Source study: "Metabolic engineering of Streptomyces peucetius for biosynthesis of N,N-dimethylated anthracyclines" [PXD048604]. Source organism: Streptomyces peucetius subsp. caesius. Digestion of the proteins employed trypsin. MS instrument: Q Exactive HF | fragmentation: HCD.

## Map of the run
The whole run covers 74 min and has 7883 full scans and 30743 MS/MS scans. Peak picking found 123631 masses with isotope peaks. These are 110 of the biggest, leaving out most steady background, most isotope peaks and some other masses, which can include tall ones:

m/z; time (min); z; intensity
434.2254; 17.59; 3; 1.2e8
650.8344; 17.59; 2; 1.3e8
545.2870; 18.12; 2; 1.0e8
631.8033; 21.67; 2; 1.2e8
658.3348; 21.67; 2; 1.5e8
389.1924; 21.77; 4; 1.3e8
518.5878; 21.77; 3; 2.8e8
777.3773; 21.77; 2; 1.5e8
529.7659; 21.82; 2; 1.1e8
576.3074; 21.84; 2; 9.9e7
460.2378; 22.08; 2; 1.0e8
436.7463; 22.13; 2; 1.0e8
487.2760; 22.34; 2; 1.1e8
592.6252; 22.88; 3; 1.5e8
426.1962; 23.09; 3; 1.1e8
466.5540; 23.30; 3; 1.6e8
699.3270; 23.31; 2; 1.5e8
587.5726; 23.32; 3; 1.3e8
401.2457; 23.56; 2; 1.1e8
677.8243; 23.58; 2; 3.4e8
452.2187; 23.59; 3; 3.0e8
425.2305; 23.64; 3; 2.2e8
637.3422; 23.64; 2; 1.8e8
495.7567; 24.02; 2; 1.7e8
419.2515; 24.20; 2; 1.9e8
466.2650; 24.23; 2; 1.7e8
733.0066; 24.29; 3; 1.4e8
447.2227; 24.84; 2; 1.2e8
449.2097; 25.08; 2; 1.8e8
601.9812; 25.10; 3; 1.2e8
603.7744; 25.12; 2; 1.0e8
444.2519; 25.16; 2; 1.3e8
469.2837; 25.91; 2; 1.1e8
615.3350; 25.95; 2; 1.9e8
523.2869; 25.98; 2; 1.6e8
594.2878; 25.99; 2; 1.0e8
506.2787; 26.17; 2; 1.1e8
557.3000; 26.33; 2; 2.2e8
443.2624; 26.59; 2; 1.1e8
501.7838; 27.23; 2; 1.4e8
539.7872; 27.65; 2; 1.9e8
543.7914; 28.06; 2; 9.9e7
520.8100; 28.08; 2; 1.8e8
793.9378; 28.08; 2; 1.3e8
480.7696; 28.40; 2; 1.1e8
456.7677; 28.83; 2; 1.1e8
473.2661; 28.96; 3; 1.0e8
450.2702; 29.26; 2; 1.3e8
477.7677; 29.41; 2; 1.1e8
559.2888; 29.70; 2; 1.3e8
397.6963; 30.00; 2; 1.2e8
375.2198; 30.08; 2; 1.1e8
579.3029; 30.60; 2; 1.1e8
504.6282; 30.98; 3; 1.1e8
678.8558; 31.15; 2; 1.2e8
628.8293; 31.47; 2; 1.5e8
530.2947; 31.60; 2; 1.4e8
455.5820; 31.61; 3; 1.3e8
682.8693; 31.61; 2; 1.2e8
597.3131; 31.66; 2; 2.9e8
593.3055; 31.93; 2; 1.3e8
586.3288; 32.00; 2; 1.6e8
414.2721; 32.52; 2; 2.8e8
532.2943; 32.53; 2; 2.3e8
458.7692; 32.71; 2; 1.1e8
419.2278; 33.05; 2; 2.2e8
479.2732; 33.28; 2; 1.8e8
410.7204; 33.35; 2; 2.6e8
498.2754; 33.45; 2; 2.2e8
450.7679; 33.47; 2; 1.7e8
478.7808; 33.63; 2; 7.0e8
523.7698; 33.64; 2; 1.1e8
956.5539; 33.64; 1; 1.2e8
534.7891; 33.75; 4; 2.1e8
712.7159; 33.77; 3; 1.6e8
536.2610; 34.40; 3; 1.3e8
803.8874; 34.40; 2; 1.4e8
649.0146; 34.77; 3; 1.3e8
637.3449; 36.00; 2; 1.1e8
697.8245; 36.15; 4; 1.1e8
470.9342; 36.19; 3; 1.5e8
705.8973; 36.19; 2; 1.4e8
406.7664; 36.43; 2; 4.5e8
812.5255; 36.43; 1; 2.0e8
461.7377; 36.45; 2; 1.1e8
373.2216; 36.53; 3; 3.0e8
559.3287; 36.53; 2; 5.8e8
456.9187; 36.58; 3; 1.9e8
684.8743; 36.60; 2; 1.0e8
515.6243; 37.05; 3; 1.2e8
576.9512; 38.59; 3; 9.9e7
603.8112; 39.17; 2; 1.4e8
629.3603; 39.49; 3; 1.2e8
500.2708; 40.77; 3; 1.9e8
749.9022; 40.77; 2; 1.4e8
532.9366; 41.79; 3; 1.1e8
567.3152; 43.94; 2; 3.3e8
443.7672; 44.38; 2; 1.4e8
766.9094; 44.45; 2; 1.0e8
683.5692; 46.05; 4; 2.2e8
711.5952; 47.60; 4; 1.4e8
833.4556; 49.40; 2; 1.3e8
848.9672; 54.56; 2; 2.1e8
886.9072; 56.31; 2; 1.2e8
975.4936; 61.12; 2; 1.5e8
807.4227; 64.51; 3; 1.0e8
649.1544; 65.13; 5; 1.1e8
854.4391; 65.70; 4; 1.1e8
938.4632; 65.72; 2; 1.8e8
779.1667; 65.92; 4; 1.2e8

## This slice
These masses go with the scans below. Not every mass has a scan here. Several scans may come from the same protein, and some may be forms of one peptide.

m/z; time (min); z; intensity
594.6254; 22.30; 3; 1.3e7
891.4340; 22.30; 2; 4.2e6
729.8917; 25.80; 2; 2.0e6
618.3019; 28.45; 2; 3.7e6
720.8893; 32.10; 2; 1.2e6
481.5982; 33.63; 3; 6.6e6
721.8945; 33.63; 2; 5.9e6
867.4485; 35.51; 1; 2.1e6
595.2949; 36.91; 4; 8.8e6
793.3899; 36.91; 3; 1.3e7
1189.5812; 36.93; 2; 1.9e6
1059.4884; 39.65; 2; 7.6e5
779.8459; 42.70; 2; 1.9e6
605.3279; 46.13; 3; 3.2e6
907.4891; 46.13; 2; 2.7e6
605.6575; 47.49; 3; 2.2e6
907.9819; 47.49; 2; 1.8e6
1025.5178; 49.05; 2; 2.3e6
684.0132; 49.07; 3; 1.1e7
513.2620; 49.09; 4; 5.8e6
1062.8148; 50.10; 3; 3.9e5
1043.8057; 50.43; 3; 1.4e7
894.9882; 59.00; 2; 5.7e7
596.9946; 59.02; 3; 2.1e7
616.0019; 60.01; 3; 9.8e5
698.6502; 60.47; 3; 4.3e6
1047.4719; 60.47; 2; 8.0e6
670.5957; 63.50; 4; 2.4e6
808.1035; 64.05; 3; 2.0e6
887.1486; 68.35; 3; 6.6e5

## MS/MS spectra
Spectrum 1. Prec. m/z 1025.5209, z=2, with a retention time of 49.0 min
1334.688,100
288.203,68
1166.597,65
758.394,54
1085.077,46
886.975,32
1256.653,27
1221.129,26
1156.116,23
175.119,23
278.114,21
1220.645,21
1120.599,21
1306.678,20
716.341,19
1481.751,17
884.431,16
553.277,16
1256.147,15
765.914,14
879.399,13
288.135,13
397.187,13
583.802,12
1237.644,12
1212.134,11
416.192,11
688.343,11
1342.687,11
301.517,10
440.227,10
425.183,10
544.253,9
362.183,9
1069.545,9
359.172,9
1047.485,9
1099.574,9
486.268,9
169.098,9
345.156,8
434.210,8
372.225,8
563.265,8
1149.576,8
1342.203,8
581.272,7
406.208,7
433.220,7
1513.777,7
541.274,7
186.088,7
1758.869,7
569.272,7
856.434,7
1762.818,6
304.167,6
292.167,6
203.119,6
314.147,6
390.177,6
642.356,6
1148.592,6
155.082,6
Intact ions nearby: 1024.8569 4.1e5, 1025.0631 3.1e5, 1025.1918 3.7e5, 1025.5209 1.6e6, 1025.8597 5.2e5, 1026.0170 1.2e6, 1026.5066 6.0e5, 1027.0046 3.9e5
Possible identities:
1) YKGGYFPAPPVDHFADLR, 0.99
Source protein: Glutamine synthetase (glnA, A0ABY6I4A8)
Assignments:
| m/z | ion |
|---|---|
| 175.119 | y1 |
| 288.203 | y2 |
| 758.394 | y6 |
| 1069.545 | y9 |
| 1166.597 | y10 |
| 583.802 | y10^2+ |
| 1237.644 | y11 |
| 1334.688 | y12 |
| 1481.751 | y13 |
| 1758.869 | y16 |
| 292.167 | b2 |
| 406.208 | b4 |
| 569.272 | b5 |
| 716.341 | b6 |
| 884.431 | b8 |
| 1762.818 | b16 |
| 1148.592 | y10-18 |
| 1149.576 | y10-17 |
| 541.274 | a5 |
| 688.343 | a6 |
| 856.434 | a8 |
| 169.098 | internal PA |
| 278.114 | internal GGY |
| 425.183 | internal GGYF |
Probably mixed in: TTTGTDFDLDASAIGVNPAGK, 2+, precursor 1026.00. Ions: y4 372.225, y5 486.268, y7 642.356, y12 1099.574

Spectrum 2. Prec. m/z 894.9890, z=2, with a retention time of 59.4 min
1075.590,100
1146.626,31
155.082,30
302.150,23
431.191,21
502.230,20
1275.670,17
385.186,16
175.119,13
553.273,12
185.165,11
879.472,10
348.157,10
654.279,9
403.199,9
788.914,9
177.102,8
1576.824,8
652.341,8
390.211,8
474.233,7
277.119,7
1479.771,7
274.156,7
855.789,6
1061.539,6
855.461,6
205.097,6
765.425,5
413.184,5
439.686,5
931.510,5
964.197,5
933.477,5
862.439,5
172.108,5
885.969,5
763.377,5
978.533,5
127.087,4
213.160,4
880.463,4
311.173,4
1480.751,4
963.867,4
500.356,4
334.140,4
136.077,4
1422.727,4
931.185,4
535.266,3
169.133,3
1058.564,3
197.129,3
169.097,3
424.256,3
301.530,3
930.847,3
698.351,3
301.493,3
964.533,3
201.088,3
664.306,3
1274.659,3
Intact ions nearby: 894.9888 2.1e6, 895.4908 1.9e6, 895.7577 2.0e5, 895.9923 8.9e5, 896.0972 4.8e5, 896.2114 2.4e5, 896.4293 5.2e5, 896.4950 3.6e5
Possible identities:
1) LVPGFEAPVNLVYSQR, 0.99
Source protein: Glutamine synthetase (glnA, A0ABY6I4A8)
Assignments:
| m/z | ion |
|---|---|
| 175.119 | y1 |
| 390.211 | y3 |
| 553.273 | y4 |
| 652.341 | y5 |
| 765.425 | y6 |
| 879.472 | y7 |
| 978.533 | y8 |
| 1075.590 | y9 |
| 1146.626 | y10 |
| 1275.670 | y11 |
| 1422.727 | y12 |
| 1479.771 | y13 |
| 1576.824 | y14 |
| 788.914 | y14^2+ |
| 213.160 | b2 |
| 535.266 | y4-18 |
| 862.439 | y7-17 |
| 1058.564 | y9-17 |
| 185.165 | a2 |
| 885.969 | prec-18^2+ |
| 127.087 | internal PG-28 |
| 155.082 | internal PG |
| 169.097 | internal AP |
| 169.133 | internal VP-28 |
| 177.102 | internal GF-28 |
| 197.129 | internal VP |
| 201.088 | internal EA |
| 205.097 | internal GF |
| 277.119 | internal FE |
| 302.150 | internal PGF |
| 311.173 | internal PVN |
| 334.140 | internal GFE |
| 348.157 | internal FEA |
| 424.256 | internal PVNL |
| 431.191 | internal PGFE |
| 502.230 | internal PGFEA |
| 136.077 | Y immonium |

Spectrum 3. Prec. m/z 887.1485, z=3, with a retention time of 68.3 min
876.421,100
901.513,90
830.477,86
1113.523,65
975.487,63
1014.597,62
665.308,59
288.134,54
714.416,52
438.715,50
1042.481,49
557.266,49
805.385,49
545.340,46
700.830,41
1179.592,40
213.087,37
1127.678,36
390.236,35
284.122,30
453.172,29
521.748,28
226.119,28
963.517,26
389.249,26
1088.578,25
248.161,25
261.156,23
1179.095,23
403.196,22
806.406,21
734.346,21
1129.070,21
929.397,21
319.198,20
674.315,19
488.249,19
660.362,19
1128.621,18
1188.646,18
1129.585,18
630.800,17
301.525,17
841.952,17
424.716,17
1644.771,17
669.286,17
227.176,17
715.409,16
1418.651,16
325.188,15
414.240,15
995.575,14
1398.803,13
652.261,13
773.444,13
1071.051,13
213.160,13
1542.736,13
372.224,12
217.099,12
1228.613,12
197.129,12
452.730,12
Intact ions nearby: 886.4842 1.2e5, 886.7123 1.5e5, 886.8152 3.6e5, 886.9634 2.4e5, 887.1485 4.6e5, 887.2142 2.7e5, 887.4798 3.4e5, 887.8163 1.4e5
Possible identities:
1) APDPSSNPYLAFSALLLAGLDGVKNK with an M+1 precursor, 0.90
2) PADPSSNPYLAFSALLLAGLDGVKNK with an M+1 precursor, 0.05
Source protein: Glutamine synthetase (glnA, A0ABY6I4A8)
Assignments for the leading candidate:
| m/z | ion |
|---|---|
| 261.156 | y2 |
| 389.249 | y3 |
| 545.340 | y5 |
| 660.362 | y6 |
| 773.444 | y7 |
| 830.477 | y8 |
| 901.513 | y9 |
| 1014.597 | y10 |
| 1127.678 | y11 |
| 995.575 | y19^2+ |
| 284.122 | b3 |
| 669.286 | b7 |
| 929.397 | b9 |
| 1042.481 | b10 |
| 1113.523 | b11 |
| 1418.651 | b14 |
| 372.224 | y3-17 |
| 652.261 | b7-17 |
| 488.249 | internal NPYL |

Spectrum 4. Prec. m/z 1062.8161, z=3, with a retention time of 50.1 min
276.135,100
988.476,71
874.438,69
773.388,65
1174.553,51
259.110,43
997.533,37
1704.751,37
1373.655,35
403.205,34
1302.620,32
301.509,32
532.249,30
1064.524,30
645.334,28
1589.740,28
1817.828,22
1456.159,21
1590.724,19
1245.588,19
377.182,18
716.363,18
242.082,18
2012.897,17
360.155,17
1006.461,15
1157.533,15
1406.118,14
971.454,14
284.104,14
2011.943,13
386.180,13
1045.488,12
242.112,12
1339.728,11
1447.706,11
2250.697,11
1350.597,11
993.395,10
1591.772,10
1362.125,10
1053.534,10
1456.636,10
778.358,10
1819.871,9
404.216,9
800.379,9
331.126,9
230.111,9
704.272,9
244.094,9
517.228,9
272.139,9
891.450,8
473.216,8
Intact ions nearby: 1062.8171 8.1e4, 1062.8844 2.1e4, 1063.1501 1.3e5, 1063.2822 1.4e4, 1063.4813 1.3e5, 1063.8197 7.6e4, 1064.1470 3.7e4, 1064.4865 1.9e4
Possible identities:
1) FQTSANESFYH(cam)IDSEAGAWNTGAIENNR, 0.45
2) FQTSANESFYH(cam)IDSEAGAWNTGALENNR, 0.45
Source protein: Glutamine synthetase (glnA, A0ABY6I4A8)
Assignments for the leading candidate:
| m/z | ion |
|---|---|
| 403.205 | y3 |
| 532.249 | y4 |
| 645.334 | y5 |
| 716.363 | y6 |
| 773.388 | y7 |
| 874.438 | y8 |
| 988.476 | y9 |
| 1174.553 | y10 |
| 1245.588 | y11 |
| 1302.620 | y12 |
| 1373.655 | y13 |
| 1589.740 | y15 |
| 1704.751 | y16 |
| 1817.828 | y17 |
| 2011.943 | y18 |
| 1006.461 | y18^2+ |
| 1362.125 | y24^2+ |
| 1456.159 | y26^2+ |
| 276.135 | b2 |
| 377.182 | b3 |
| 2012.897 | b18 |
| 272.139 | y2-17 |
| 386.180 | y3-17 |
| 971.454 | y9-17 |
| 1157.533 | y10-17 |
| 259.110 | b2-17 |
| 360.155 | b3-17 |
| 230.111 | internal QT |
| 244.094 | internal NE |
| 331.126 | internal NES |
| 473.216 | internal AWNT |

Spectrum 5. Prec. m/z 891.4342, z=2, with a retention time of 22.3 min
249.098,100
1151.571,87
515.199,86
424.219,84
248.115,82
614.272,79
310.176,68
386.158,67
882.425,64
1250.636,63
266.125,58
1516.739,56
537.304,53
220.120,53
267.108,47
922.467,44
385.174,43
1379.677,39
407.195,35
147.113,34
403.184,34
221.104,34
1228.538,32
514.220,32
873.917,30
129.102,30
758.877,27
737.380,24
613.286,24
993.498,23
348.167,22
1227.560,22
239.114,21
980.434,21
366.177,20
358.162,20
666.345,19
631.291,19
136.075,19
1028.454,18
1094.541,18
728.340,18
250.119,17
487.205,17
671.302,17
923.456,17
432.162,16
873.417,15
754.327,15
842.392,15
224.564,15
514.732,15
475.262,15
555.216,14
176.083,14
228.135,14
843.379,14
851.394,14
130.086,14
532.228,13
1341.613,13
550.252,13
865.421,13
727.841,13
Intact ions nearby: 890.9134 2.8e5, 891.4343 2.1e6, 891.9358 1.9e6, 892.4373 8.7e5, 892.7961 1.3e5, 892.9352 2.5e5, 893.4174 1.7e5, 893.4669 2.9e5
Possible identities:
1) QHHEVGTAGQAEINYK, 0.99
Source protein: Glutamine synthetase (glnA, A0ABY6I4A8)
Assignments:
| m/z | ion |
|---|---|
| 147.113 | y1 |
| 310.176 | y2 |
| 424.219 | y3 |
| 537.304 | y4 |
| 666.345 | y5 |
| 737.380 | y6 |
| 922.467 | y8 |
| 993.498 | y9 |
| 1094.541 | y10 |
| 1151.571 | y11 |
| 1250.636 | y12 |
| 1379.677 | y13 |
| 1516.739 | y14 |
| 758.877 | y14^2+ |
| 266.125 | b2 |
| 403.184 | b3 |
| 532.228 | b4 |
| 631.291 | b5 |
| 129.102 | y1-18 |
| 130.086 | y1-17 |
| 407.195 | y3-17 |
| 248.115 | b2-18 |
| 249.098 | b2-17 |
| 385.174 | b3-18 |
| 386.158 | b3-17 |
| 514.220 | b4-18 |
| 515.199 | b4-17 |
| 613.286 | b5-18 |
| 614.272 | b5-17 |
| 842.392 | b8-18 |
| 843.379 | b8-17 |
| 1028.454 | b10-17 |
| 514.732 | b10-17^2+ |
| 550.252 | b11-17^2+ |
| 1227.560 | b12-18 |
| 1228.538 | b12-17 |
| 1341.613 | b13-17 |
| 727.841 | b14-18^2+ |
| 728.340 | b14-17^2+ |
| 882.425 | prec-18^2+ |
| 228.135 | internal IN |
| 239.114 | internal HE-28 |
| 267.108 | internal HE |
| 348.167 | internal HEV-18 |
| 366.177 | internal HEV |
| 136.075 | Y immonium |

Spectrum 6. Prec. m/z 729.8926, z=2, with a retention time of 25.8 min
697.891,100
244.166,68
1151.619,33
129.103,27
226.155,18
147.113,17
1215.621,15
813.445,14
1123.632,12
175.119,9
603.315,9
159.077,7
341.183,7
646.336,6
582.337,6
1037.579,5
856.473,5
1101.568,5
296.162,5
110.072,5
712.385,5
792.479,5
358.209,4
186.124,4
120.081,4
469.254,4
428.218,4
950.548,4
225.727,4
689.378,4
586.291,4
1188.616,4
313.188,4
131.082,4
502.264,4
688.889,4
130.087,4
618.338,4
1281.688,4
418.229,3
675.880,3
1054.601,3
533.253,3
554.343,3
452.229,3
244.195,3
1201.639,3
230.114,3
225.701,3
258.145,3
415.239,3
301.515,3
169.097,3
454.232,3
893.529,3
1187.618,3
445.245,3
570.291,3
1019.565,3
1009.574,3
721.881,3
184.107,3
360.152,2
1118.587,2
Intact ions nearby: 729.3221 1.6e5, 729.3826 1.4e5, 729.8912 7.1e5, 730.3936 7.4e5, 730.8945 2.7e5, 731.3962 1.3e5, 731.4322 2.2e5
Possible identities:
1) SAAM(ox)RIPITGSNPK, 0.99
Source protein: Glutamine synthetase (glnA, A0ABY6I4A8)
Assignments:
| m/z | ion |
|---|---|
| 147.113 | y1 |
| 244.166 | y2 |
| 358.209 | y3 |
| 445.245 | y4 |
| 502.264 | y5 |
| 603.315 | y6 |
| 813.445 | y8 |
| 159.077 | b2 |
| 230.114 | b3 |
| 533.253 | b5 |
| 646.336 | b6 |
| 856.473 | b8 |
| 1101.568 | b11 |
| 1215.621 | b12 |
| 129.103 | y1-18 |
| 130.087 | y1-17 |
| 226.155 | y2-18 |
| 341.183 | y3-17 |
| 428.218 | y4-17 |
| 586.291 | y6-17 |
| 469.254 | b5-64 |
| 582.337 | b6-64 |
| 792.479 | b8-64 |
| 950.548 | b10-64 |
| 1037.579 | b11-64 |
| 1151.619 | b12-64 |
| 131.082 | a2 |
| 618.338 | a6 |
| 1187.618 | a12 |
| 697.891 | prec-64^2+ |
| 360.152 | internal TGSN |
| 570.291 | internal PITGSN |
| 1188.616 | a12 13C |

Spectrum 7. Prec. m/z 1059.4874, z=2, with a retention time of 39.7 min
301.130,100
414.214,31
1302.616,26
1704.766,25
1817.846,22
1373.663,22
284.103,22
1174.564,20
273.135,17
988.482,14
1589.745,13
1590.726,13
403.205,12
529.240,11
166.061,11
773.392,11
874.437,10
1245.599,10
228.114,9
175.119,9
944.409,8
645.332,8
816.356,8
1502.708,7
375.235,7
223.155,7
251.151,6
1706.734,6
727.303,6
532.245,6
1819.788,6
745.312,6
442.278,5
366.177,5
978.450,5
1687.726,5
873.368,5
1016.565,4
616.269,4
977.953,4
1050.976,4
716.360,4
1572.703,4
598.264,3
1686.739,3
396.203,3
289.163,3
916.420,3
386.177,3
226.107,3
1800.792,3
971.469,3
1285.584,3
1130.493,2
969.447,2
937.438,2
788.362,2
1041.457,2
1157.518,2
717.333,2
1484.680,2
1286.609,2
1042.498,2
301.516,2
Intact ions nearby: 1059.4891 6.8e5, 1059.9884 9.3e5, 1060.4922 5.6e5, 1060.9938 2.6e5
Possible identities:
1) YHIDSEAGAWNTGAIENNR, 0.50
2) YHIDSEAGAWNTGALENNR, 0.50
Source protein: Glutamine synthetase (glnA, A0ABY6I4A8)
Assignments for the leading candidate:
| m/z | ion |
|---|---|
| 175.119 | y1 |
| 289.163 | y2 |
| 403.205 | y3 |
| 532.245 | y4 |
| 645.332 | y5 |
| 716.360 | y6 |
| 773.392 | y7 |
| 874.437 | y8 |
| 988.482 | y9 |
| 1174.564 | y10 |
| 1245.599 | y11 |
| 1302.616 | y12 |
| 1373.663 | y13 |
| 1502.708 | y14 |
| 1589.745 | y15 |
| 1704.766 | y16 |
| 1817.846 | y17 |
| 977.953 | y18^2+ |
| 301.130 | b2 |
| 414.214 | b3 |
| 529.240 | b4 |
| 616.269 | b5 |
| 745.312 | b6 |
| 816.356 | b7 |
| 873.368 | b8 |
| 944.409 | b9 |
| 1130.493 | b10 |
| 386.177 | y3-17 |
| 971.469 | y9-17 |
| 1157.518 | y10-17 |
| 1285.584 | y12-17 |
| 1484.680 | y14-18 |
| 1572.703 | y15-17 |
| 1686.739 | y16-18 |
| 1687.726 | y16-17 |
| 1800.792 | y17-17 |
| 969.447 | y18-17^2+ |
| 396.203 | b3-18 |
| 598.264 | b5-18 |
| 727.303 | b6-18 |
| 273.135 | a2 |
| 788.362 | a7 |
| 916.420 | a9 |
| 1050.976 | prec-17^2+ |
| 223.155 | internal HI-28 |
| 251.151 | internal HI |
| 366.177 | internal HID |
| 978.450 | y18^2+ 13C |

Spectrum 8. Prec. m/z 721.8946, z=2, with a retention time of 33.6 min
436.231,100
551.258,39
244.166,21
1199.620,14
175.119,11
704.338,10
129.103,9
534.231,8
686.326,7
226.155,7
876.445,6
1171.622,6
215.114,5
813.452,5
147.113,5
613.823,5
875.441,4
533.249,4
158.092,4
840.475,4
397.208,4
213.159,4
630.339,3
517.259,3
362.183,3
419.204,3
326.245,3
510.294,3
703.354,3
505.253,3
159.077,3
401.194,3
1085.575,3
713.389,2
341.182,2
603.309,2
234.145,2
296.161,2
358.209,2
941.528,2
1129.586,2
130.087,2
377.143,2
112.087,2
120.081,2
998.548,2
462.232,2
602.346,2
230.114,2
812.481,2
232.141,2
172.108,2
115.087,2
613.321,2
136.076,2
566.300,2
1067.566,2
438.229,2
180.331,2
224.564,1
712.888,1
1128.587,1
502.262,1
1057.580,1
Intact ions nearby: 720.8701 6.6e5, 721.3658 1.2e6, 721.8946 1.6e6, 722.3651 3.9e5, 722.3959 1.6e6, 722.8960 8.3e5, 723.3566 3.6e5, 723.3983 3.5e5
Compared with scan 6, the neutral mass is about 16.00 Da lighter. Shared peaks include that scan's b2, b3, y1, y2, y3, y5, y6 and y8. Moved by the same mass: scan 6's b5 to 517.259, b6 to 630.339, b8 to 840.475, b11 to 1085.575, b12 to 1199.620.
Possible identities:
1) SAAMRIPITGSNPK, 0.99
Source protein: Glutamine synthetase (glnA, A0ABY6I4A8)
Assignments:
| m/z | ion |
|---|---|
| 147.113 | y1 |
| 244.166 | y2 |
| 358.209 | y3 |
| 502.262 | y5 |
| 603.309 | y6 |
| 813.452 | y8 |
| 159.077 | b2 |
| 230.114 | b3 |
| 517.259 | b5 |
| 630.339 | b6 |
| 840.475 | b8 |
| 941.528 | b9 |
| 998.548 | b10 |
| 1085.575 | b11 |
| 1199.620 | b12 |
| 129.103 | y1-18 |
| 130.087 | y1-17 |
| 226.155 | y2-18 |
| 341.182 | y3-17 |
| 1067.566 | b11-18 |
| 602.346 | a6 |
| 812.481 | a8 |
| 1057.580 | a11 |
| 1171.622 | a12 |
| 712.888 | prec-18^2+ |
| 112.087 | R-17 immonium |
| 713.389 | prec-18^2+ 13C |

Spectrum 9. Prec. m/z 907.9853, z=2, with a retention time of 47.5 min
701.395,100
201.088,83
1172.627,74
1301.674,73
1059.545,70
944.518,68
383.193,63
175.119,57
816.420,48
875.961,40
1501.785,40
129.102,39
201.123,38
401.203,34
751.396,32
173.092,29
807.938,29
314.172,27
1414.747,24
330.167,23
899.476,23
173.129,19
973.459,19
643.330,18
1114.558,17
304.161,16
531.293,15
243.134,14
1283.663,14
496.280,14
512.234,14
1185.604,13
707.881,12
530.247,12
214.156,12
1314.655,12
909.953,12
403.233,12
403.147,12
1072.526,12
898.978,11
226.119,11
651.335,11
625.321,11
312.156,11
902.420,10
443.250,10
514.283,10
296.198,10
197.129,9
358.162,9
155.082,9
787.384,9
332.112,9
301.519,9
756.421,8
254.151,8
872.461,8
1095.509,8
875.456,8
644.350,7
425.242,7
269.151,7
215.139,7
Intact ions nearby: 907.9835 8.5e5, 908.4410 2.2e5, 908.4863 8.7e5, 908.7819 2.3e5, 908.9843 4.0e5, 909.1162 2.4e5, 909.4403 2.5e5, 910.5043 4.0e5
Possible identities:
1) AEISLELDKN(deam)GLQVER, 0.99
Source protein: Glutamine synthetase (glnA, A0ABY6I4A8)
Assignments:
| m/z | ion |
|---|---|
| 175.119 | y1 |
| 304.161 | y2 |
| 403.233 | y3 |
| 531.293 | y4 |
| 701.395 | y6 |
| 816.420 | y7 |
| 944.518 | y8 |
| 1059.545 | y9 |
| 1172.627 | y10 |
| 1301.674 | y11 |
| 651.335 | y11^2+ |
| 1414.747 | y12 |
| 707.881 | y12^2+ |
| 1501.785 | y13 |
| 751.396 | y13^2+ |
| 807.938 | y14^2+ |
| 872.461 | y15^2+ |
| 201.088 | b2 |
| 314.172 | b3 |
| 401.203 | b4 |
| 514.283 | b5 |
| 643.330 | b6 |
| 756.421 | b7 |
| 1114.558 | b10 |
| 1283.663 | y11-18 |
| 383.193 | b4-18 |
| 496.280 | b5-18 |
| 625.321 | b6-18 |
| 173.092 | a2 |
| 898.978 | prec-18^2+ |
| 899.476 | prec-17^2+ |
| 173.129 | internal IS-28 |
| 201.123 | internal IS |
| 215.139 | internal EI-28 |
| 243.134 | internal EI |
| 312.156 | internal EIS-18 |
| 330.167 | internal EIS |
| 358.162 | internal ELD |
| 443.250 | internal EISL |

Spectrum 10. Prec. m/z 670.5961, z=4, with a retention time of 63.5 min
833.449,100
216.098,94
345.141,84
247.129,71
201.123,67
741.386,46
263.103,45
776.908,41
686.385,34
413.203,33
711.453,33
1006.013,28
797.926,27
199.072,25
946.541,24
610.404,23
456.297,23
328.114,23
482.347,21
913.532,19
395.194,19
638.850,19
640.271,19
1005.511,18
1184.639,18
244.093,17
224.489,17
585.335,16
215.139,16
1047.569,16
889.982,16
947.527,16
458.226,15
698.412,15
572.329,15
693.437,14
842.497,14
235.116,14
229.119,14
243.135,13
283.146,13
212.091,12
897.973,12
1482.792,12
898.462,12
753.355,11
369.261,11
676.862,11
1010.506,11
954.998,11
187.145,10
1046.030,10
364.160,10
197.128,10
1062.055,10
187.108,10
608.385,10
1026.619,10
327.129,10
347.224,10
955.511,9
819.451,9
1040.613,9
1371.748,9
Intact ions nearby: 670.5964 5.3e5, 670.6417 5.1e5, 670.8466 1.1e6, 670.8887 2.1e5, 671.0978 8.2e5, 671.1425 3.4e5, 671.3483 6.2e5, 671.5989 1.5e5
Possible identities:
1) TNEIAPIQLRPHPHEFELYFDI, 0.90
Source protein: Glutamine synthetase (glnA, A0ABY6I4A8)
Assignments:
| m/z | ion |
|---|---|
| 247.129 | y2 |
| 741.386 | y18^3+ |
| 216.098 | b2 |
| 345.141 | b3 |
| 458.226 | b4 |
| 1005.511 | b17^2+ |
| 1062.055 | b18^2+ |
| 229.119 | y2-18 |
| 199.072 | b2-17 |
| 327.129 | b3-18 |
| 328.114 | b3-17 |
| 364.160 | internal PHE |
| 608.385 | internal PIQLR |
| 640.271 | internal PHEFE |
| 753.355 | internal PHEFEL |
| 1006.013 | b17^2+ 13C |

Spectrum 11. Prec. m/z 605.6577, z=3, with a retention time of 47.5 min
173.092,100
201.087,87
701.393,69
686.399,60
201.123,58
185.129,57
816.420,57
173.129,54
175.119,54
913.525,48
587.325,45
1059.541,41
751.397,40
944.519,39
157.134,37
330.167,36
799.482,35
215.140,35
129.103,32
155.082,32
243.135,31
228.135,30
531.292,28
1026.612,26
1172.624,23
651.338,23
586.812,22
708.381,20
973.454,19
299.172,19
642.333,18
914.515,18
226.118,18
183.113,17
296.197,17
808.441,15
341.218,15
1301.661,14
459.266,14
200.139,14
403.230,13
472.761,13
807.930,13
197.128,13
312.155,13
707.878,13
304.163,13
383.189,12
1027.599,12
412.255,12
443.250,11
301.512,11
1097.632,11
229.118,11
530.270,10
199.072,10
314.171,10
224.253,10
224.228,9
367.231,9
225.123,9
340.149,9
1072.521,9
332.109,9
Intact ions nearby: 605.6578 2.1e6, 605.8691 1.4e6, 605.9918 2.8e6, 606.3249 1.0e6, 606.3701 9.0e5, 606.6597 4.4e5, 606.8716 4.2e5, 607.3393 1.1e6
Same neutral mass as scan 9, in a different charge state and at about the same time. Shared peaks include scan 9's y8, y9, y10, y11, y11^2+, y12^2+, y13^2+ and y14^2+.
Possible identities:
1) AEISLELDKN(deam)GLQVER, 0.99
Source protein: Glutamine synthetase (glnA, A0ABY6I4A8)
Assignments:
| m/z | ion |
|---|---|
| 175.119 | y1 |
| 304.163 | y2 |
| 403.230 | y3 |
| 531.292 | y4 |
| 701.393 | y6 |
| 816.420 | y7 |
| 944.519 | y8 |
| 472.761 | y8^2+ |
| 1059.541 | y9 |
| 530.270 | y9^2+ |
| 1172.624 | y10 |
| 586.812 | y10^2+ |
| 1301.661 | y11 |
| 651.338 | y11^2+ |
| 707.878 | y12^2+ |
| 751.397 | y13^2+ |
| 807.930 | y14^2+ |
| 201.087 | b2 |
| 314.171 | b3 |
| 642.333 | y11-18^2+ |
| 383.189 | b4-18 |
| 173.092 | a2 |
| 173.129 | internal IS-28 |
| 183.113 | internal IS-18 |
| 200.139 | internal QV-28 |
| 201.123 | internal IS |
| 215.140 | internal EI-28 |
| 225.123 | internal EI-18 |
| 228.135 | internal QV |
| 229.118 | internal LD |
| 243.135 | internal EI |
| 299.172 | internal GLQ |
| 312.155 | internal EIS-18 |
| 330.167 | internal EIS |
| 341.218 | internal LQV |
| 443.250 | internal EISL |
| 708.381 | y12^2+ 13C |

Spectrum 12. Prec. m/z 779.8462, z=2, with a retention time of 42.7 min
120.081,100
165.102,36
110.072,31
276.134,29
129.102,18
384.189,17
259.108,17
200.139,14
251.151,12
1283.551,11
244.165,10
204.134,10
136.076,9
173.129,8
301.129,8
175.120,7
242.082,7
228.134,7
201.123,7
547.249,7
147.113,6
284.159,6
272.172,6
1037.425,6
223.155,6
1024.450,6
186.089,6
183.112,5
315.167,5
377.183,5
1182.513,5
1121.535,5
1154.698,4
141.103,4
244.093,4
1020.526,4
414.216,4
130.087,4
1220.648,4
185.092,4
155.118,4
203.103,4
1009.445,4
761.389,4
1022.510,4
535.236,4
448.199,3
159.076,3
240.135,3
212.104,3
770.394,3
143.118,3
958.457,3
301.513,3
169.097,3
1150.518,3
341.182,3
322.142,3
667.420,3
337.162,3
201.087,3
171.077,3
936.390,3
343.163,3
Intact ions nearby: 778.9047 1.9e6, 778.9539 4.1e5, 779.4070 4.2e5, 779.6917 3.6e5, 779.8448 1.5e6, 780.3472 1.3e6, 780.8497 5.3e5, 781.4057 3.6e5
Possible identities:
1) FQTSANESFYHID, 0.70
Source protein: Glutamine synthetase (glnA, A0ABY6I4A8), if the peptide is right
Assignments:
| m/z | ion |
|---|---|
| 384.189 | y3 |
| 547.249 | y4 |
| 1024.450 | y8 |
| 1182.513 | y10 |
| 1283.551 | y11 |
| 276.134 | b2 |
| 377.183 | b3 |
| 259.108 | b2-17 |
| 159.076 | internal SA |
| 186.089 | internal AN |
| 223.155 | internal HI-28 |
| 244.093 | internal NE |
| 251.151 | internal HI |
| 301.129 | internal YH |
| 414.216 | internal YHI |
| 448.199 | internal FYH |
| 110.072 | H immonium |
| 120.081 | F immonium |
| 136.076 | Y immonium |

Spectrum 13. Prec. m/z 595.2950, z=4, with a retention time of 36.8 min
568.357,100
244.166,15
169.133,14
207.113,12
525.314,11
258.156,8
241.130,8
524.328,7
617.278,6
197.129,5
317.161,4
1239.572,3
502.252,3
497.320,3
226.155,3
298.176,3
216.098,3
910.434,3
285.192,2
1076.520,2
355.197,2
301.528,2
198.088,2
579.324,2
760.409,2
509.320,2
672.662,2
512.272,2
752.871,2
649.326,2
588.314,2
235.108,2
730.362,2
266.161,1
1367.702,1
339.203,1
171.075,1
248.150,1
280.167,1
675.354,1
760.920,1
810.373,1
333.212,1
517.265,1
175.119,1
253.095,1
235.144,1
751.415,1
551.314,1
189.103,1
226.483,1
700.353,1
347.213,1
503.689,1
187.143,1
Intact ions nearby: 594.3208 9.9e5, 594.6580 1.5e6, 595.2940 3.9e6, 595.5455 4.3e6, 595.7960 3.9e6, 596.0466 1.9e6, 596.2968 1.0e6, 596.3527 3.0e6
Possible identities:
1) GASFPVTVDHKYGSTTIDEEPK, 0.99
Assignments:
| m/z | ion |
|---|---|
| 244.166 | y2 |
| 502.252 | y4 |
| 617.278 | y5 |
| 730.362 | y6 |
| 1076.520 | y10 |
| 1239.572 | y11 |
| 752.871 | y13^2+ |
| 810.373 | y14^2+ |
| 910.434 | y16^2+ |
| 672.662 | y18^3+ |
| 216.098 | b3 |
| 226.155 | y2-18 |
| 355.197 | y3-18 |
| 198.088 | b3-18 |

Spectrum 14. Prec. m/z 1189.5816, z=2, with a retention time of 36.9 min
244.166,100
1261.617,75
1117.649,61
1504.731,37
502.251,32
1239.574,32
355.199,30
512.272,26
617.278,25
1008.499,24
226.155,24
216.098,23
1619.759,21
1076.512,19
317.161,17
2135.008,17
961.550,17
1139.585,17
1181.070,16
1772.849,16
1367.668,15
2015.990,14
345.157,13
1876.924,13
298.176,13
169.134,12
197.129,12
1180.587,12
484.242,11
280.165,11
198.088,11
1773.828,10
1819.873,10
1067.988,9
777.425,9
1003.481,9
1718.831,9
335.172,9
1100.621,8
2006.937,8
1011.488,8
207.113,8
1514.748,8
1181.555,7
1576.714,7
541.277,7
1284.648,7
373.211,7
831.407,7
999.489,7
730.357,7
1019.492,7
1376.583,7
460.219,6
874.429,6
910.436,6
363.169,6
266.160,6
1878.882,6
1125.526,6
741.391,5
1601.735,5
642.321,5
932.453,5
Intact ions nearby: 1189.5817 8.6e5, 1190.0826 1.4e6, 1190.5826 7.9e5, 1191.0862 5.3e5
The same neutral mass as scan 13, at another charge and at about the same time. Shared peaks include scan 13's b3, y2, y4, y5, y6, y10, y11 and y16^2+.
Possible identities:
1) GASFPVTVDHKYGSTTIDEEPK, 0.99
Assignments:
| m/z | ion |
|---|---|
| 244.166 | y2 |
| 373.211 | y3 |
| 502.251 | y4 |
| 617.278 | y5 |
| 730.357 | y6 |
| 831.407 | y7 |
| 932.453 | y8 |
| 1019.492 | y9 |
| 1076.512 | y10 |
| 1239.574 | y11 |
| 1367.668 | y12 |
| 1504.731 | y13 |
| 1619.759 | y14 |
| 1718.831 | y15 |
| 1819.873 | y16 |
| 910.436 | y16^2+ |
| 2015.990 | y18 |
| 1008.499 | y18^2+ |
| 216.098 | b3 |
| 363.169 | b4 |
| 460.219 | b5 |
| 874.429 | b9 |
| 1011.488 | b10 |
| 1139.585 | b11 |
| 1876.924 | b18 |
| 1003.481 | b19^2+ |
| 2135.008 | b20 |
| 226.155 | y2-18 |
| 355.199 | y3-18 |
| 484.242 | y4-18 |
| 1601.735 | y14-18 |
| 999.489 | y18-18^2+ |
| 198.088 | b3-18 |
| 345.157 | b4-18 |
| 541.277 | b6-18 |
| 642.321 | b7-18 |
| 741.391 | b8-18 |
| 1284.648 | b12-18 |
| 335.172 | a4 |
| 1180.587 | prec-18^2+ |
| 1181.070 | prec-17^2+ |
| 169.134 | internal PV-28 |
| 197.129 | internal PV |
| 266.160 | internal HK |
| 280.165 | internal PVT-18 |
| 298.176 | internal PVT |
| 512.272 | internal PVTVD |

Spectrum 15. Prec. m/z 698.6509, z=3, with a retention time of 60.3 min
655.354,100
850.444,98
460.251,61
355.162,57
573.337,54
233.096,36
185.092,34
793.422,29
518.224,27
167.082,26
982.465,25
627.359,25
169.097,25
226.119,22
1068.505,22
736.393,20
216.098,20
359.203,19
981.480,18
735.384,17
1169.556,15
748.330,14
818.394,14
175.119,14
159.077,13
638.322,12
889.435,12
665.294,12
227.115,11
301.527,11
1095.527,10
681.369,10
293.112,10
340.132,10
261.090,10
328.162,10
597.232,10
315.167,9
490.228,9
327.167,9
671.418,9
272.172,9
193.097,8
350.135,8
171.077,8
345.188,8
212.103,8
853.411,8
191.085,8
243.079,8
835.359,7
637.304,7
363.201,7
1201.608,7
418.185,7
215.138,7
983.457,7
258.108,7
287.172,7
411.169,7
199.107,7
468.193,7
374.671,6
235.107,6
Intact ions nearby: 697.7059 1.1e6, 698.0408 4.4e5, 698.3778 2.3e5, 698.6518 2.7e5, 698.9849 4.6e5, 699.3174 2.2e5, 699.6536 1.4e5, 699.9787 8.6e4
Possible identities:
1) EMPAGEYFTSMGGYLTSRP, 0.99
Assignments:
| m/z | ion |
|---|---|
| 272.172 | y2 |
| 359.203 | y3 |
| 460.251 | y4 |
| 573.337 | y5 |
| 287.172 | y5^2+ |
| 736.393 | y6 |
| 793.422 | y7 |
| 850.444 | y8 |
| 981.480 | y9 |
| 1068.505 | y10 |
| 1169.556 | y11 |
| 261.090 | b2 |
| 243.079 | b2-18 |
| 340.132 | b3-18 |
| 411.169 | b4-18 |
| 468.193 | b5-18 |
| 597.232 | b6-18 |
| 233.096 | a2 |
| 226.119 | internal PAG |
| 258.108 | internal AGE |
| 345.188 | internal TSR |
| 350.135 | internal GEY |
| 355.162 | internal PAGE |
| 518.224 | internal PAGEY |
| 665.294 | internal PAGEYF |

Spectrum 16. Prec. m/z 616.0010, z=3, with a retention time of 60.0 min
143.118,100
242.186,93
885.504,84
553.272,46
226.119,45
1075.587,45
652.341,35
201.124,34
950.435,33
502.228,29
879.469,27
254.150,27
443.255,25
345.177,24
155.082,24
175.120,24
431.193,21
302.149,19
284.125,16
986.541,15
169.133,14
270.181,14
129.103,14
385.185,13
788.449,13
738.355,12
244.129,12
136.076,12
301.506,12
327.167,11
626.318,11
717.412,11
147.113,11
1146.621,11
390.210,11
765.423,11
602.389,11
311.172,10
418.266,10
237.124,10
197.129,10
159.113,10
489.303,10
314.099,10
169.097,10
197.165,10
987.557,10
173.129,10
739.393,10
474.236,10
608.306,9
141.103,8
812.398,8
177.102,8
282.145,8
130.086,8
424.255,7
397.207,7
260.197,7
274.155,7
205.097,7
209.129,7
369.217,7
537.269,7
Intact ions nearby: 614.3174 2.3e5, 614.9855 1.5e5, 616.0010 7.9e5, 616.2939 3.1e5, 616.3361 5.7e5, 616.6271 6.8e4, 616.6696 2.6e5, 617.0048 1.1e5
Compared with scan 2, the neutral mass is about 57.02 Da heavier. The peaks in common include scan 2's y1, y3, y4, y5, y6, y7, y9 and y10. Shifted by that mass: that scan's b2 to 270.181.
Possible identities:
1) (cam)-LVPGFEAPVNLVYSQR, 0.70
Source protein: Glutamine synthetase (glnA, A0ABY6I4A8), if the peptide is right
Assignments:
| m/z | ion |
|---|---|
| 175.120 | y1 |
| 390.210 | y3 |
| 553.272 | y4 |
| 652.341 | y5 |
| 765.423 | y6 |
| 879.469 | y7 |
| 1075.587 | y9 |
| 1146.621 | y10 |
| 270.181 | b2 |
| 424.255 | b4 |
| 143.118 | a1 |
| 242.186 | a2 |
| 254.150 | internal VPG |
| 302.149 | internal PGF |
| 311.172 | internal PVN |
| 397.207 | internal EAPV |
| 431.193 | internal PGFE |
| 502.228 | internal PGFEA |
| 136.076 | Y immonium |

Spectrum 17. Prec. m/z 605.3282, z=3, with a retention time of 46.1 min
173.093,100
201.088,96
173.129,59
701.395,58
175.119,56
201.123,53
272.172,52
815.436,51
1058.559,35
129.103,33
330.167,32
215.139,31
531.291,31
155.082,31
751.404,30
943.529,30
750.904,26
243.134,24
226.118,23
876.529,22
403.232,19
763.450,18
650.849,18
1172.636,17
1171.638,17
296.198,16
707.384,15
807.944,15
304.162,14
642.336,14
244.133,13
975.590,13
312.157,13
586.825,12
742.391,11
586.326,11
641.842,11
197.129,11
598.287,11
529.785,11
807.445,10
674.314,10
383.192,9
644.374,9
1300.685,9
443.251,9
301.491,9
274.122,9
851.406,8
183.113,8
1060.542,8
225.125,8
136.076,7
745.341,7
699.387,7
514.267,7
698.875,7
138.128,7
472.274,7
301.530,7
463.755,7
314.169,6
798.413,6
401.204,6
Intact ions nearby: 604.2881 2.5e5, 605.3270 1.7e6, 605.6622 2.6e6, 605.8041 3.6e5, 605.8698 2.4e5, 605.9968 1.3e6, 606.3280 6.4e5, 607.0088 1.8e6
Compared with scan 11, the neutral mass is about 0.99 Da lighter. The peaks in common include that scan's b2, b3, y1, y2, y3, y4 and y6. Shifted by that mass, divided by the ion's charge: scan 11's y7 to 815.436, y8 to 943.529, y8^2+ to 472.274, y9 to 1058.559, y9^2+ to 529.785.
Possible identities:
1) AEISLELDKNGLQVER, 0.99
Source protein: Glutamine synthetase (glnA, A0ABY6I4A8)
Assignments:
| m/z | ion |
|---|---|
| 175.119 | y1 |
| 304.162 | y2 |
| 403.232 | y3 |
| 531.291 | y4 |
| 644.374 | y5 |
| 701.395 | y6 |
| 815.436 | y7 |
| 943.529 | y8 |
| 472.274 | y8^2+ |
| 1058.559 | y9 |
| 529.785 | y9^2+ |
| 1171.638 | y10 |
| 586.326 | y10^2+ |
| 1300.685 | y11 |
| 650.849 | y11^2+ |
| 707.384 | y12^2+ |
| 750.904 | y13^2+ |
| 807.445 | y14^2+ |
| 201.088 | b2 |
| 314.169 | b3 |
| 401.204 | b4 |
| 514.267 | y4-17 |
| 798.413 | y7-17 |
| 463.755 | y8-17^2+ |
| 641.842 | y11-18^2+ |
| 698.875 | y12-17^2+ |
| 742.391 | y13-17^2+ |
| 383.192 | b4-18 |
| 173.093 | a2 |
| 173.129 | internal IS-28 |
| 183.113 | internal IS-18 |
| 201.123 | internal IS |
| 215.139 | internal EI-28 |
| 225.125 | internal EI-18 |
| 243.134 | internal EI |
| 312.157 | internal EIS-18 |
| 330.167 | internal EIS |
| 443.251 | internal EISL |
| 586.825 | y10^2+ 13C |
| 751.404 | y13^2+ 13C |
| 807.944 | y14^2+ 13C |
| 1172.636 | y10 13C |

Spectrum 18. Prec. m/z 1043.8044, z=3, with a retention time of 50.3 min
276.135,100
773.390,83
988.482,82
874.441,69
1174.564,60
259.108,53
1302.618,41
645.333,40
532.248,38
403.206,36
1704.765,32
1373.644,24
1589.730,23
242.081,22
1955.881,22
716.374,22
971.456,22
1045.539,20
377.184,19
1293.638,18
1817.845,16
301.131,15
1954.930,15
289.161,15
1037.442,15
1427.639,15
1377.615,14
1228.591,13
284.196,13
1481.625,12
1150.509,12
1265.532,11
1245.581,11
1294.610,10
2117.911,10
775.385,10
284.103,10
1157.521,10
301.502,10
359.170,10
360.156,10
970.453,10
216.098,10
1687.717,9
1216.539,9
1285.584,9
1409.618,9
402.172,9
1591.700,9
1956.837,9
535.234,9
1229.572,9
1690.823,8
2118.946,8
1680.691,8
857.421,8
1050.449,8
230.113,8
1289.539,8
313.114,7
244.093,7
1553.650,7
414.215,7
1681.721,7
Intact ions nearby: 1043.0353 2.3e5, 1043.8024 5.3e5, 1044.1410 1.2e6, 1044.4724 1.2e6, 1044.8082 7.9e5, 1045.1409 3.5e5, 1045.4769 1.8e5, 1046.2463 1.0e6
Possible identities:
1) FQTSANESFYHIDSEAGAWNTGAIENNR, 0.50
2) FQTSANESFYHIDSEAGAWNTGALENNR, 0.50
Source protein: Glutamine synthetase (glnA, A0ABY6I4A8)
Assignments for the leading candidate:
| m/z | ion |
|---|---|
| 289.161 | y2 |
| 403.206 | y3 |
| 532.248 | y4 |
| 645.333 | y5 |
| 716.374 | y6 |
| 773.390 | y7 |
| 874.441 | y8 |
| 988.482 | y9 |
| 1174.564 | y10 |
| 1302.618 | y12 |
| 1373.644 | y13 |
| 1589.730 | y15 |
| 1704.765 | y16 |
| 1817.845 | y17 |
| 1427.639 | y26^2+ |
| 276.135 | b2 |
| 377.184 | b3 |
| 857.421 | y8-17 |
| 971.456 | y9-17 |
| 1157.521 | y10-17 |
| 1285.584 | y12-17 |
| 1687.717 | y16-17 |
| 259.108 | b2-17 |
| 359.170 | b3-18 |
| 360.156 | b3-17 |
| 216.098 | internal NT |
| 230.113 | internal QT |
| 244.093 | internal NE |
| 301.131 | internal YH |
| 414.215 | internal YHI |
| 535.234 | internal SFYH |

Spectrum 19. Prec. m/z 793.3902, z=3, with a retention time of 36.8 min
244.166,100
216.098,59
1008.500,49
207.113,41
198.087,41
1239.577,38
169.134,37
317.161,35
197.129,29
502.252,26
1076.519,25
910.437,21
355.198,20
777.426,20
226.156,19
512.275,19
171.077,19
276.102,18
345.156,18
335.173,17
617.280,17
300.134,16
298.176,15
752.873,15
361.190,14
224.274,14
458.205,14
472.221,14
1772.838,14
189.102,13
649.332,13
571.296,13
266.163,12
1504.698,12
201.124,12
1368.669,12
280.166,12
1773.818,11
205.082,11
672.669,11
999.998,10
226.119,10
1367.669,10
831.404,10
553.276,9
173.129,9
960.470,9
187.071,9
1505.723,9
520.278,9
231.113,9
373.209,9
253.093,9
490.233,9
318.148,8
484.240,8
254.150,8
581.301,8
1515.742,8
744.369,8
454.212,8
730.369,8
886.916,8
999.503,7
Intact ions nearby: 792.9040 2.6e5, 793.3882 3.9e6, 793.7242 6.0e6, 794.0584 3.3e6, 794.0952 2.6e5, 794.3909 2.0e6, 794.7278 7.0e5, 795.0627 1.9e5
Same neutral mass as scan 14, at another charge and at about the same time. Shared peaks include that scan's y5, y6, y7, y10, y11, y12, y16^2+ and y18^2+.
Possible identities:
1) GASFPVTVDHKYGSTTIDEEPK, 0.99
Assignments:
| m/z | ion |
|---|---|
| 244.166 | y2 |
| 373.209 | y3 |
| 502.252 | y4 |
| 617.280 | y5 |
| 730.369 | y6 |
| 831.404 | y7 |
| 1076.519 | y10 |
| 1239.577 | y11 |
| 1367.669 | y12 |
| 752.873 | y13^2+ |
| 910.437 | y16^2+ |
| 1008.500 | y18^2+ |
| 216.098 | b3 |
| 226.156 | y2-18 |
| 355.198 | y3-18 |
| 484.240 | y4-18 |
| 300.134 | y5-18^2+ |
| 999.503 | y18-18^2+ |
| 999.998 | y18-17^2+ |
| 198.087 | b3-18 |
| 345.156 | b4-18 |
| 169.134 | internal PV-28 |
| 173.129 | internal VT-28 |
| 197.129 | internal PV |
| 201.124 | internal VT |
| 253.093 | internal DH |
| 266.163 | internal HK |
| 280.166 | internal PVT-18 |
| 298.176 | internal PVT |
| 512.275 | internal PVTVD |
| 649.332 | internal PVTVDH |
| 1368.669 | y12 13C |

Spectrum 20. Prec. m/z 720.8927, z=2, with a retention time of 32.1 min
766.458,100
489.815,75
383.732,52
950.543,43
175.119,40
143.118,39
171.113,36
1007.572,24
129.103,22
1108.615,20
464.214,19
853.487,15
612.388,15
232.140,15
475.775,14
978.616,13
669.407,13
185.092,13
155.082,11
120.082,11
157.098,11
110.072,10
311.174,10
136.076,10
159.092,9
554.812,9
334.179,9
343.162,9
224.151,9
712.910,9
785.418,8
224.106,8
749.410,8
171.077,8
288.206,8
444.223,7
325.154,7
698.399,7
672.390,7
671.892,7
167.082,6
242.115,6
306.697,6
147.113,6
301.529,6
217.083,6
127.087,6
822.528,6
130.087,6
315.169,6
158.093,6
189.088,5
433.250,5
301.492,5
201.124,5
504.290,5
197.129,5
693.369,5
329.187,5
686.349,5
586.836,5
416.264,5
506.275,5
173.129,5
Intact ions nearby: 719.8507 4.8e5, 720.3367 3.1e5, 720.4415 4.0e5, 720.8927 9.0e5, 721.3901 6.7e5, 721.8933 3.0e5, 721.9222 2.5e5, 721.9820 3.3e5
Possible identities: not identified

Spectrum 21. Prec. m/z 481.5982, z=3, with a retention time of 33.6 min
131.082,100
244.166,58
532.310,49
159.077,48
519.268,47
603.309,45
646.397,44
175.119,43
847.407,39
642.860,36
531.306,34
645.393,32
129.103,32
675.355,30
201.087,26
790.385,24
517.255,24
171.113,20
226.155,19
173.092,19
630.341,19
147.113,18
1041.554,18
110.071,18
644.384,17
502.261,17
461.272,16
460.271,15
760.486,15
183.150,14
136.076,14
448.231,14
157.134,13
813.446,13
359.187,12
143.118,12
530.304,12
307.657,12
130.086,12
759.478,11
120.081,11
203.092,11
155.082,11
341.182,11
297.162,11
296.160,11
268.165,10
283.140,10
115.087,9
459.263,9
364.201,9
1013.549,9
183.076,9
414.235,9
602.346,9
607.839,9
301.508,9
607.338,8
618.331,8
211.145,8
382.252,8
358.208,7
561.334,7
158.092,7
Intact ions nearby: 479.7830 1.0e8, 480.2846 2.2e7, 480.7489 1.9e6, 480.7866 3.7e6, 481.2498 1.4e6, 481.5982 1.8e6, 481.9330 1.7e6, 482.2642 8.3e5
The same neutral mass as scan 8, at another charge and at about the same time. The peaks in common include that scan's b5, b6, y1, y2, y3, y5, y6 and y8.
Possible identities:
1) SAAMRIPITGSNPK, 0.99
Source protein: Glutamine synthetase (glnA, A0ABY6I4A8)
Assignments:
| m/z | ion |
|---|---|
| 147.113 | y1 |
| 244.166 | y2 |
| 358.208 | y3 |
| 502.261 | y5 |
| 603.309 | y6 |
| 813.446 | y8 |
| 607.338 | y11^2+ |
| 642.860 | y12^2+ |
| 159.077 | b2 |
| 517.255 | b5 |
| 630.341 | b6 |
| 364.201 | b7^2+ |
| 129.103 | y1-18 |
| 130.086 | y1-17 |
| 226.155 | y2-18 |
| 341.182 | y3-17 |
| 131.082 | a2 |
| 602.346 | a6 |
| 359.187 | internal AMR |
| 607.839 | y11^2+ 13C |

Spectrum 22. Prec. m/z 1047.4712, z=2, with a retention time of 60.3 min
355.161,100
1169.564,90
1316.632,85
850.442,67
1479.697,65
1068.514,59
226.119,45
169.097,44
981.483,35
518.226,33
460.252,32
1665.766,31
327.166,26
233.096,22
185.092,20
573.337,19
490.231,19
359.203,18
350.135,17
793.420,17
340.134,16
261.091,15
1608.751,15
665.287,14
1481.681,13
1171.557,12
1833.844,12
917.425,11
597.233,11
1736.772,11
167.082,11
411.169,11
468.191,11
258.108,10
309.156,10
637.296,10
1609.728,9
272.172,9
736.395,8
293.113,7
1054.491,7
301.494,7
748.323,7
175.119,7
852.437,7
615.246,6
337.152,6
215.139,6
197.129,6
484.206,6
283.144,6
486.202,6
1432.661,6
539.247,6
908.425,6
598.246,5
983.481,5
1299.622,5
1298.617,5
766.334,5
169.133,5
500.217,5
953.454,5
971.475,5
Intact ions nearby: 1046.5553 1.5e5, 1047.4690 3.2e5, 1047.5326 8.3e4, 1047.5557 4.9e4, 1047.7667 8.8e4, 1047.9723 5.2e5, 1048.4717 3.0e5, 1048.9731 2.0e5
The same neutral mass as scan 15, in a different charge state and at about the same time. Shared peaks include that scan's y4, y5, y6, y7, y8, y9, y10 and y11.
Possible identities:
1) EMPAGEYFTSMGGYLTSRP, 0.99
Assignments:
| m/z | ion |
|---|---|
| 272.172 | y2 |
| 359.203 | y3 |
| 460.252 | y4 |
| 573.337 | y5 |
| 736.395 | y6 |
| 793.420 | y7 |
| 850.442 | y8 |
| 981.483 | y9 |
| 1068.514 | y10 |
| 1169.564 | y11 |
| 1316.632 | y12 |
| 1479.697 | y13 |
| 1608.751 | y14 |
| 1665.766 | y15 |
| 1833.844 | y17 |
| 917.425 | y17^2+ |
| 261.091 | b2 |
| 486.202 | b5 |
| 615.246 | b6 |
| 1298.617 | y12-18 |
| 908.425 | y17-18^2+ |
| 340.134 | b3-18 |
| 411.169 | b4-18 |
| 468.191 | b5-18 |
| 597.233 | b6-18 |
| 233.096 | a2 |
| 169.097 | internal PA |
| 197.129 | internal LT-18 |
| 215.139 | internal LT |
| 226.119 | internal PAG |
| 258.108 | internal AGE |
| 293.113 | internal EY |
| 350.135 | internal GEY |
| 355.161 | internal PAGE |
| 518.226 | internal PAGEY |
| 1299.622 | y12-18 13C |

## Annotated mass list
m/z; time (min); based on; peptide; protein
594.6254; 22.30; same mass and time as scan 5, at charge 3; QHHEVGTAGQAEINYK; glnA
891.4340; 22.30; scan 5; QHHEVGTAGQAEINYK; glnA
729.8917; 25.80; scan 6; SAAM(ox)RIPITGSNPK; glnA
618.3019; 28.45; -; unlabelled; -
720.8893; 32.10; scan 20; unlabelled; -
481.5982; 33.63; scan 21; SAAMRIPITGSNPK; glnA
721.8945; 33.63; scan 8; SAAMRIPITGSNPK; glnA
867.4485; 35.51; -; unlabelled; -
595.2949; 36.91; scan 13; GASFPVTVDHKYGSTTIDEEPK; -
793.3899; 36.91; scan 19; GASFPVTVDHKYGSTTIDEEPK; -
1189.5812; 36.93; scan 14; GASFPVTVDHKYGSTTIDEEPK; -
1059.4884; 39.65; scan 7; YHIDSEAGAWNTGAIENNR (I or L uncertain); glnA
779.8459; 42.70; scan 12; FQTSANESFYHID (uncertain); glnA, if the peptide is right
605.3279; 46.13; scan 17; AEISLELDKNGLQVER; glnA
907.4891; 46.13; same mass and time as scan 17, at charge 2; AEISLELDKNGLQVER; glnA
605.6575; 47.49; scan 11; AEISLELDKN(deam)GLQVER; glnA
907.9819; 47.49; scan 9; AEISLELDKN(deam)GLQVER; glnA
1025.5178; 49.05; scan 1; YKGGYFPAPPVDHFADLR; glnA
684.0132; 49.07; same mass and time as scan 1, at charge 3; YKGGYFPAPPVDHFADLR; glnA
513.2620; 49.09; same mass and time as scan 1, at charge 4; YKGGYFPAPPVDHFADLR; glnA
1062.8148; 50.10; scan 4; FQTSANESFYH(cam)IDSEAGAWNTGAIENNR (I or L uncertain); glnA
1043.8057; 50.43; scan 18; FQTSANESFYHIDSEAGAWNTGAIENNR (I or L uncertain); glnA
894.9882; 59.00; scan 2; LVPGFEAPVNLVYSQR; glnA
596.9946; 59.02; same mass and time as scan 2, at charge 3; LVPGFEAPVNLVYSQR; glnA
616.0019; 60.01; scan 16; (cam)-LVPGFEAPVNLVYSQR (uncertain); glnA, if the peptide is right
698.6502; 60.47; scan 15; EMPAGEYFTSMGGYLTSRP; -
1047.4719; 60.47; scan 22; EMPAGEYFTSMGGYLTSRP; -
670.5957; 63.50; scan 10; TNEIAPIQLRPHPHEFELYFDI; glnA
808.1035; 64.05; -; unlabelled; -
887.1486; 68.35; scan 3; APDPSSNPYLAFSALLLAGLDGVKNK with an M+1 precursor; glnA

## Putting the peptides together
- Scans 1, 2, 3, 4, 5, 6, 7, 8, 9, 10, 11, 17, 18 and 21: 9 peptides of Glutamine synthetase (glnA, A0ABY6I4A8). These scans cover residues 140-167, 173-222, 321-336, 339-352, 360-385 and 448-469 of its 469 residues. Scans 12 and 16 may belong here too.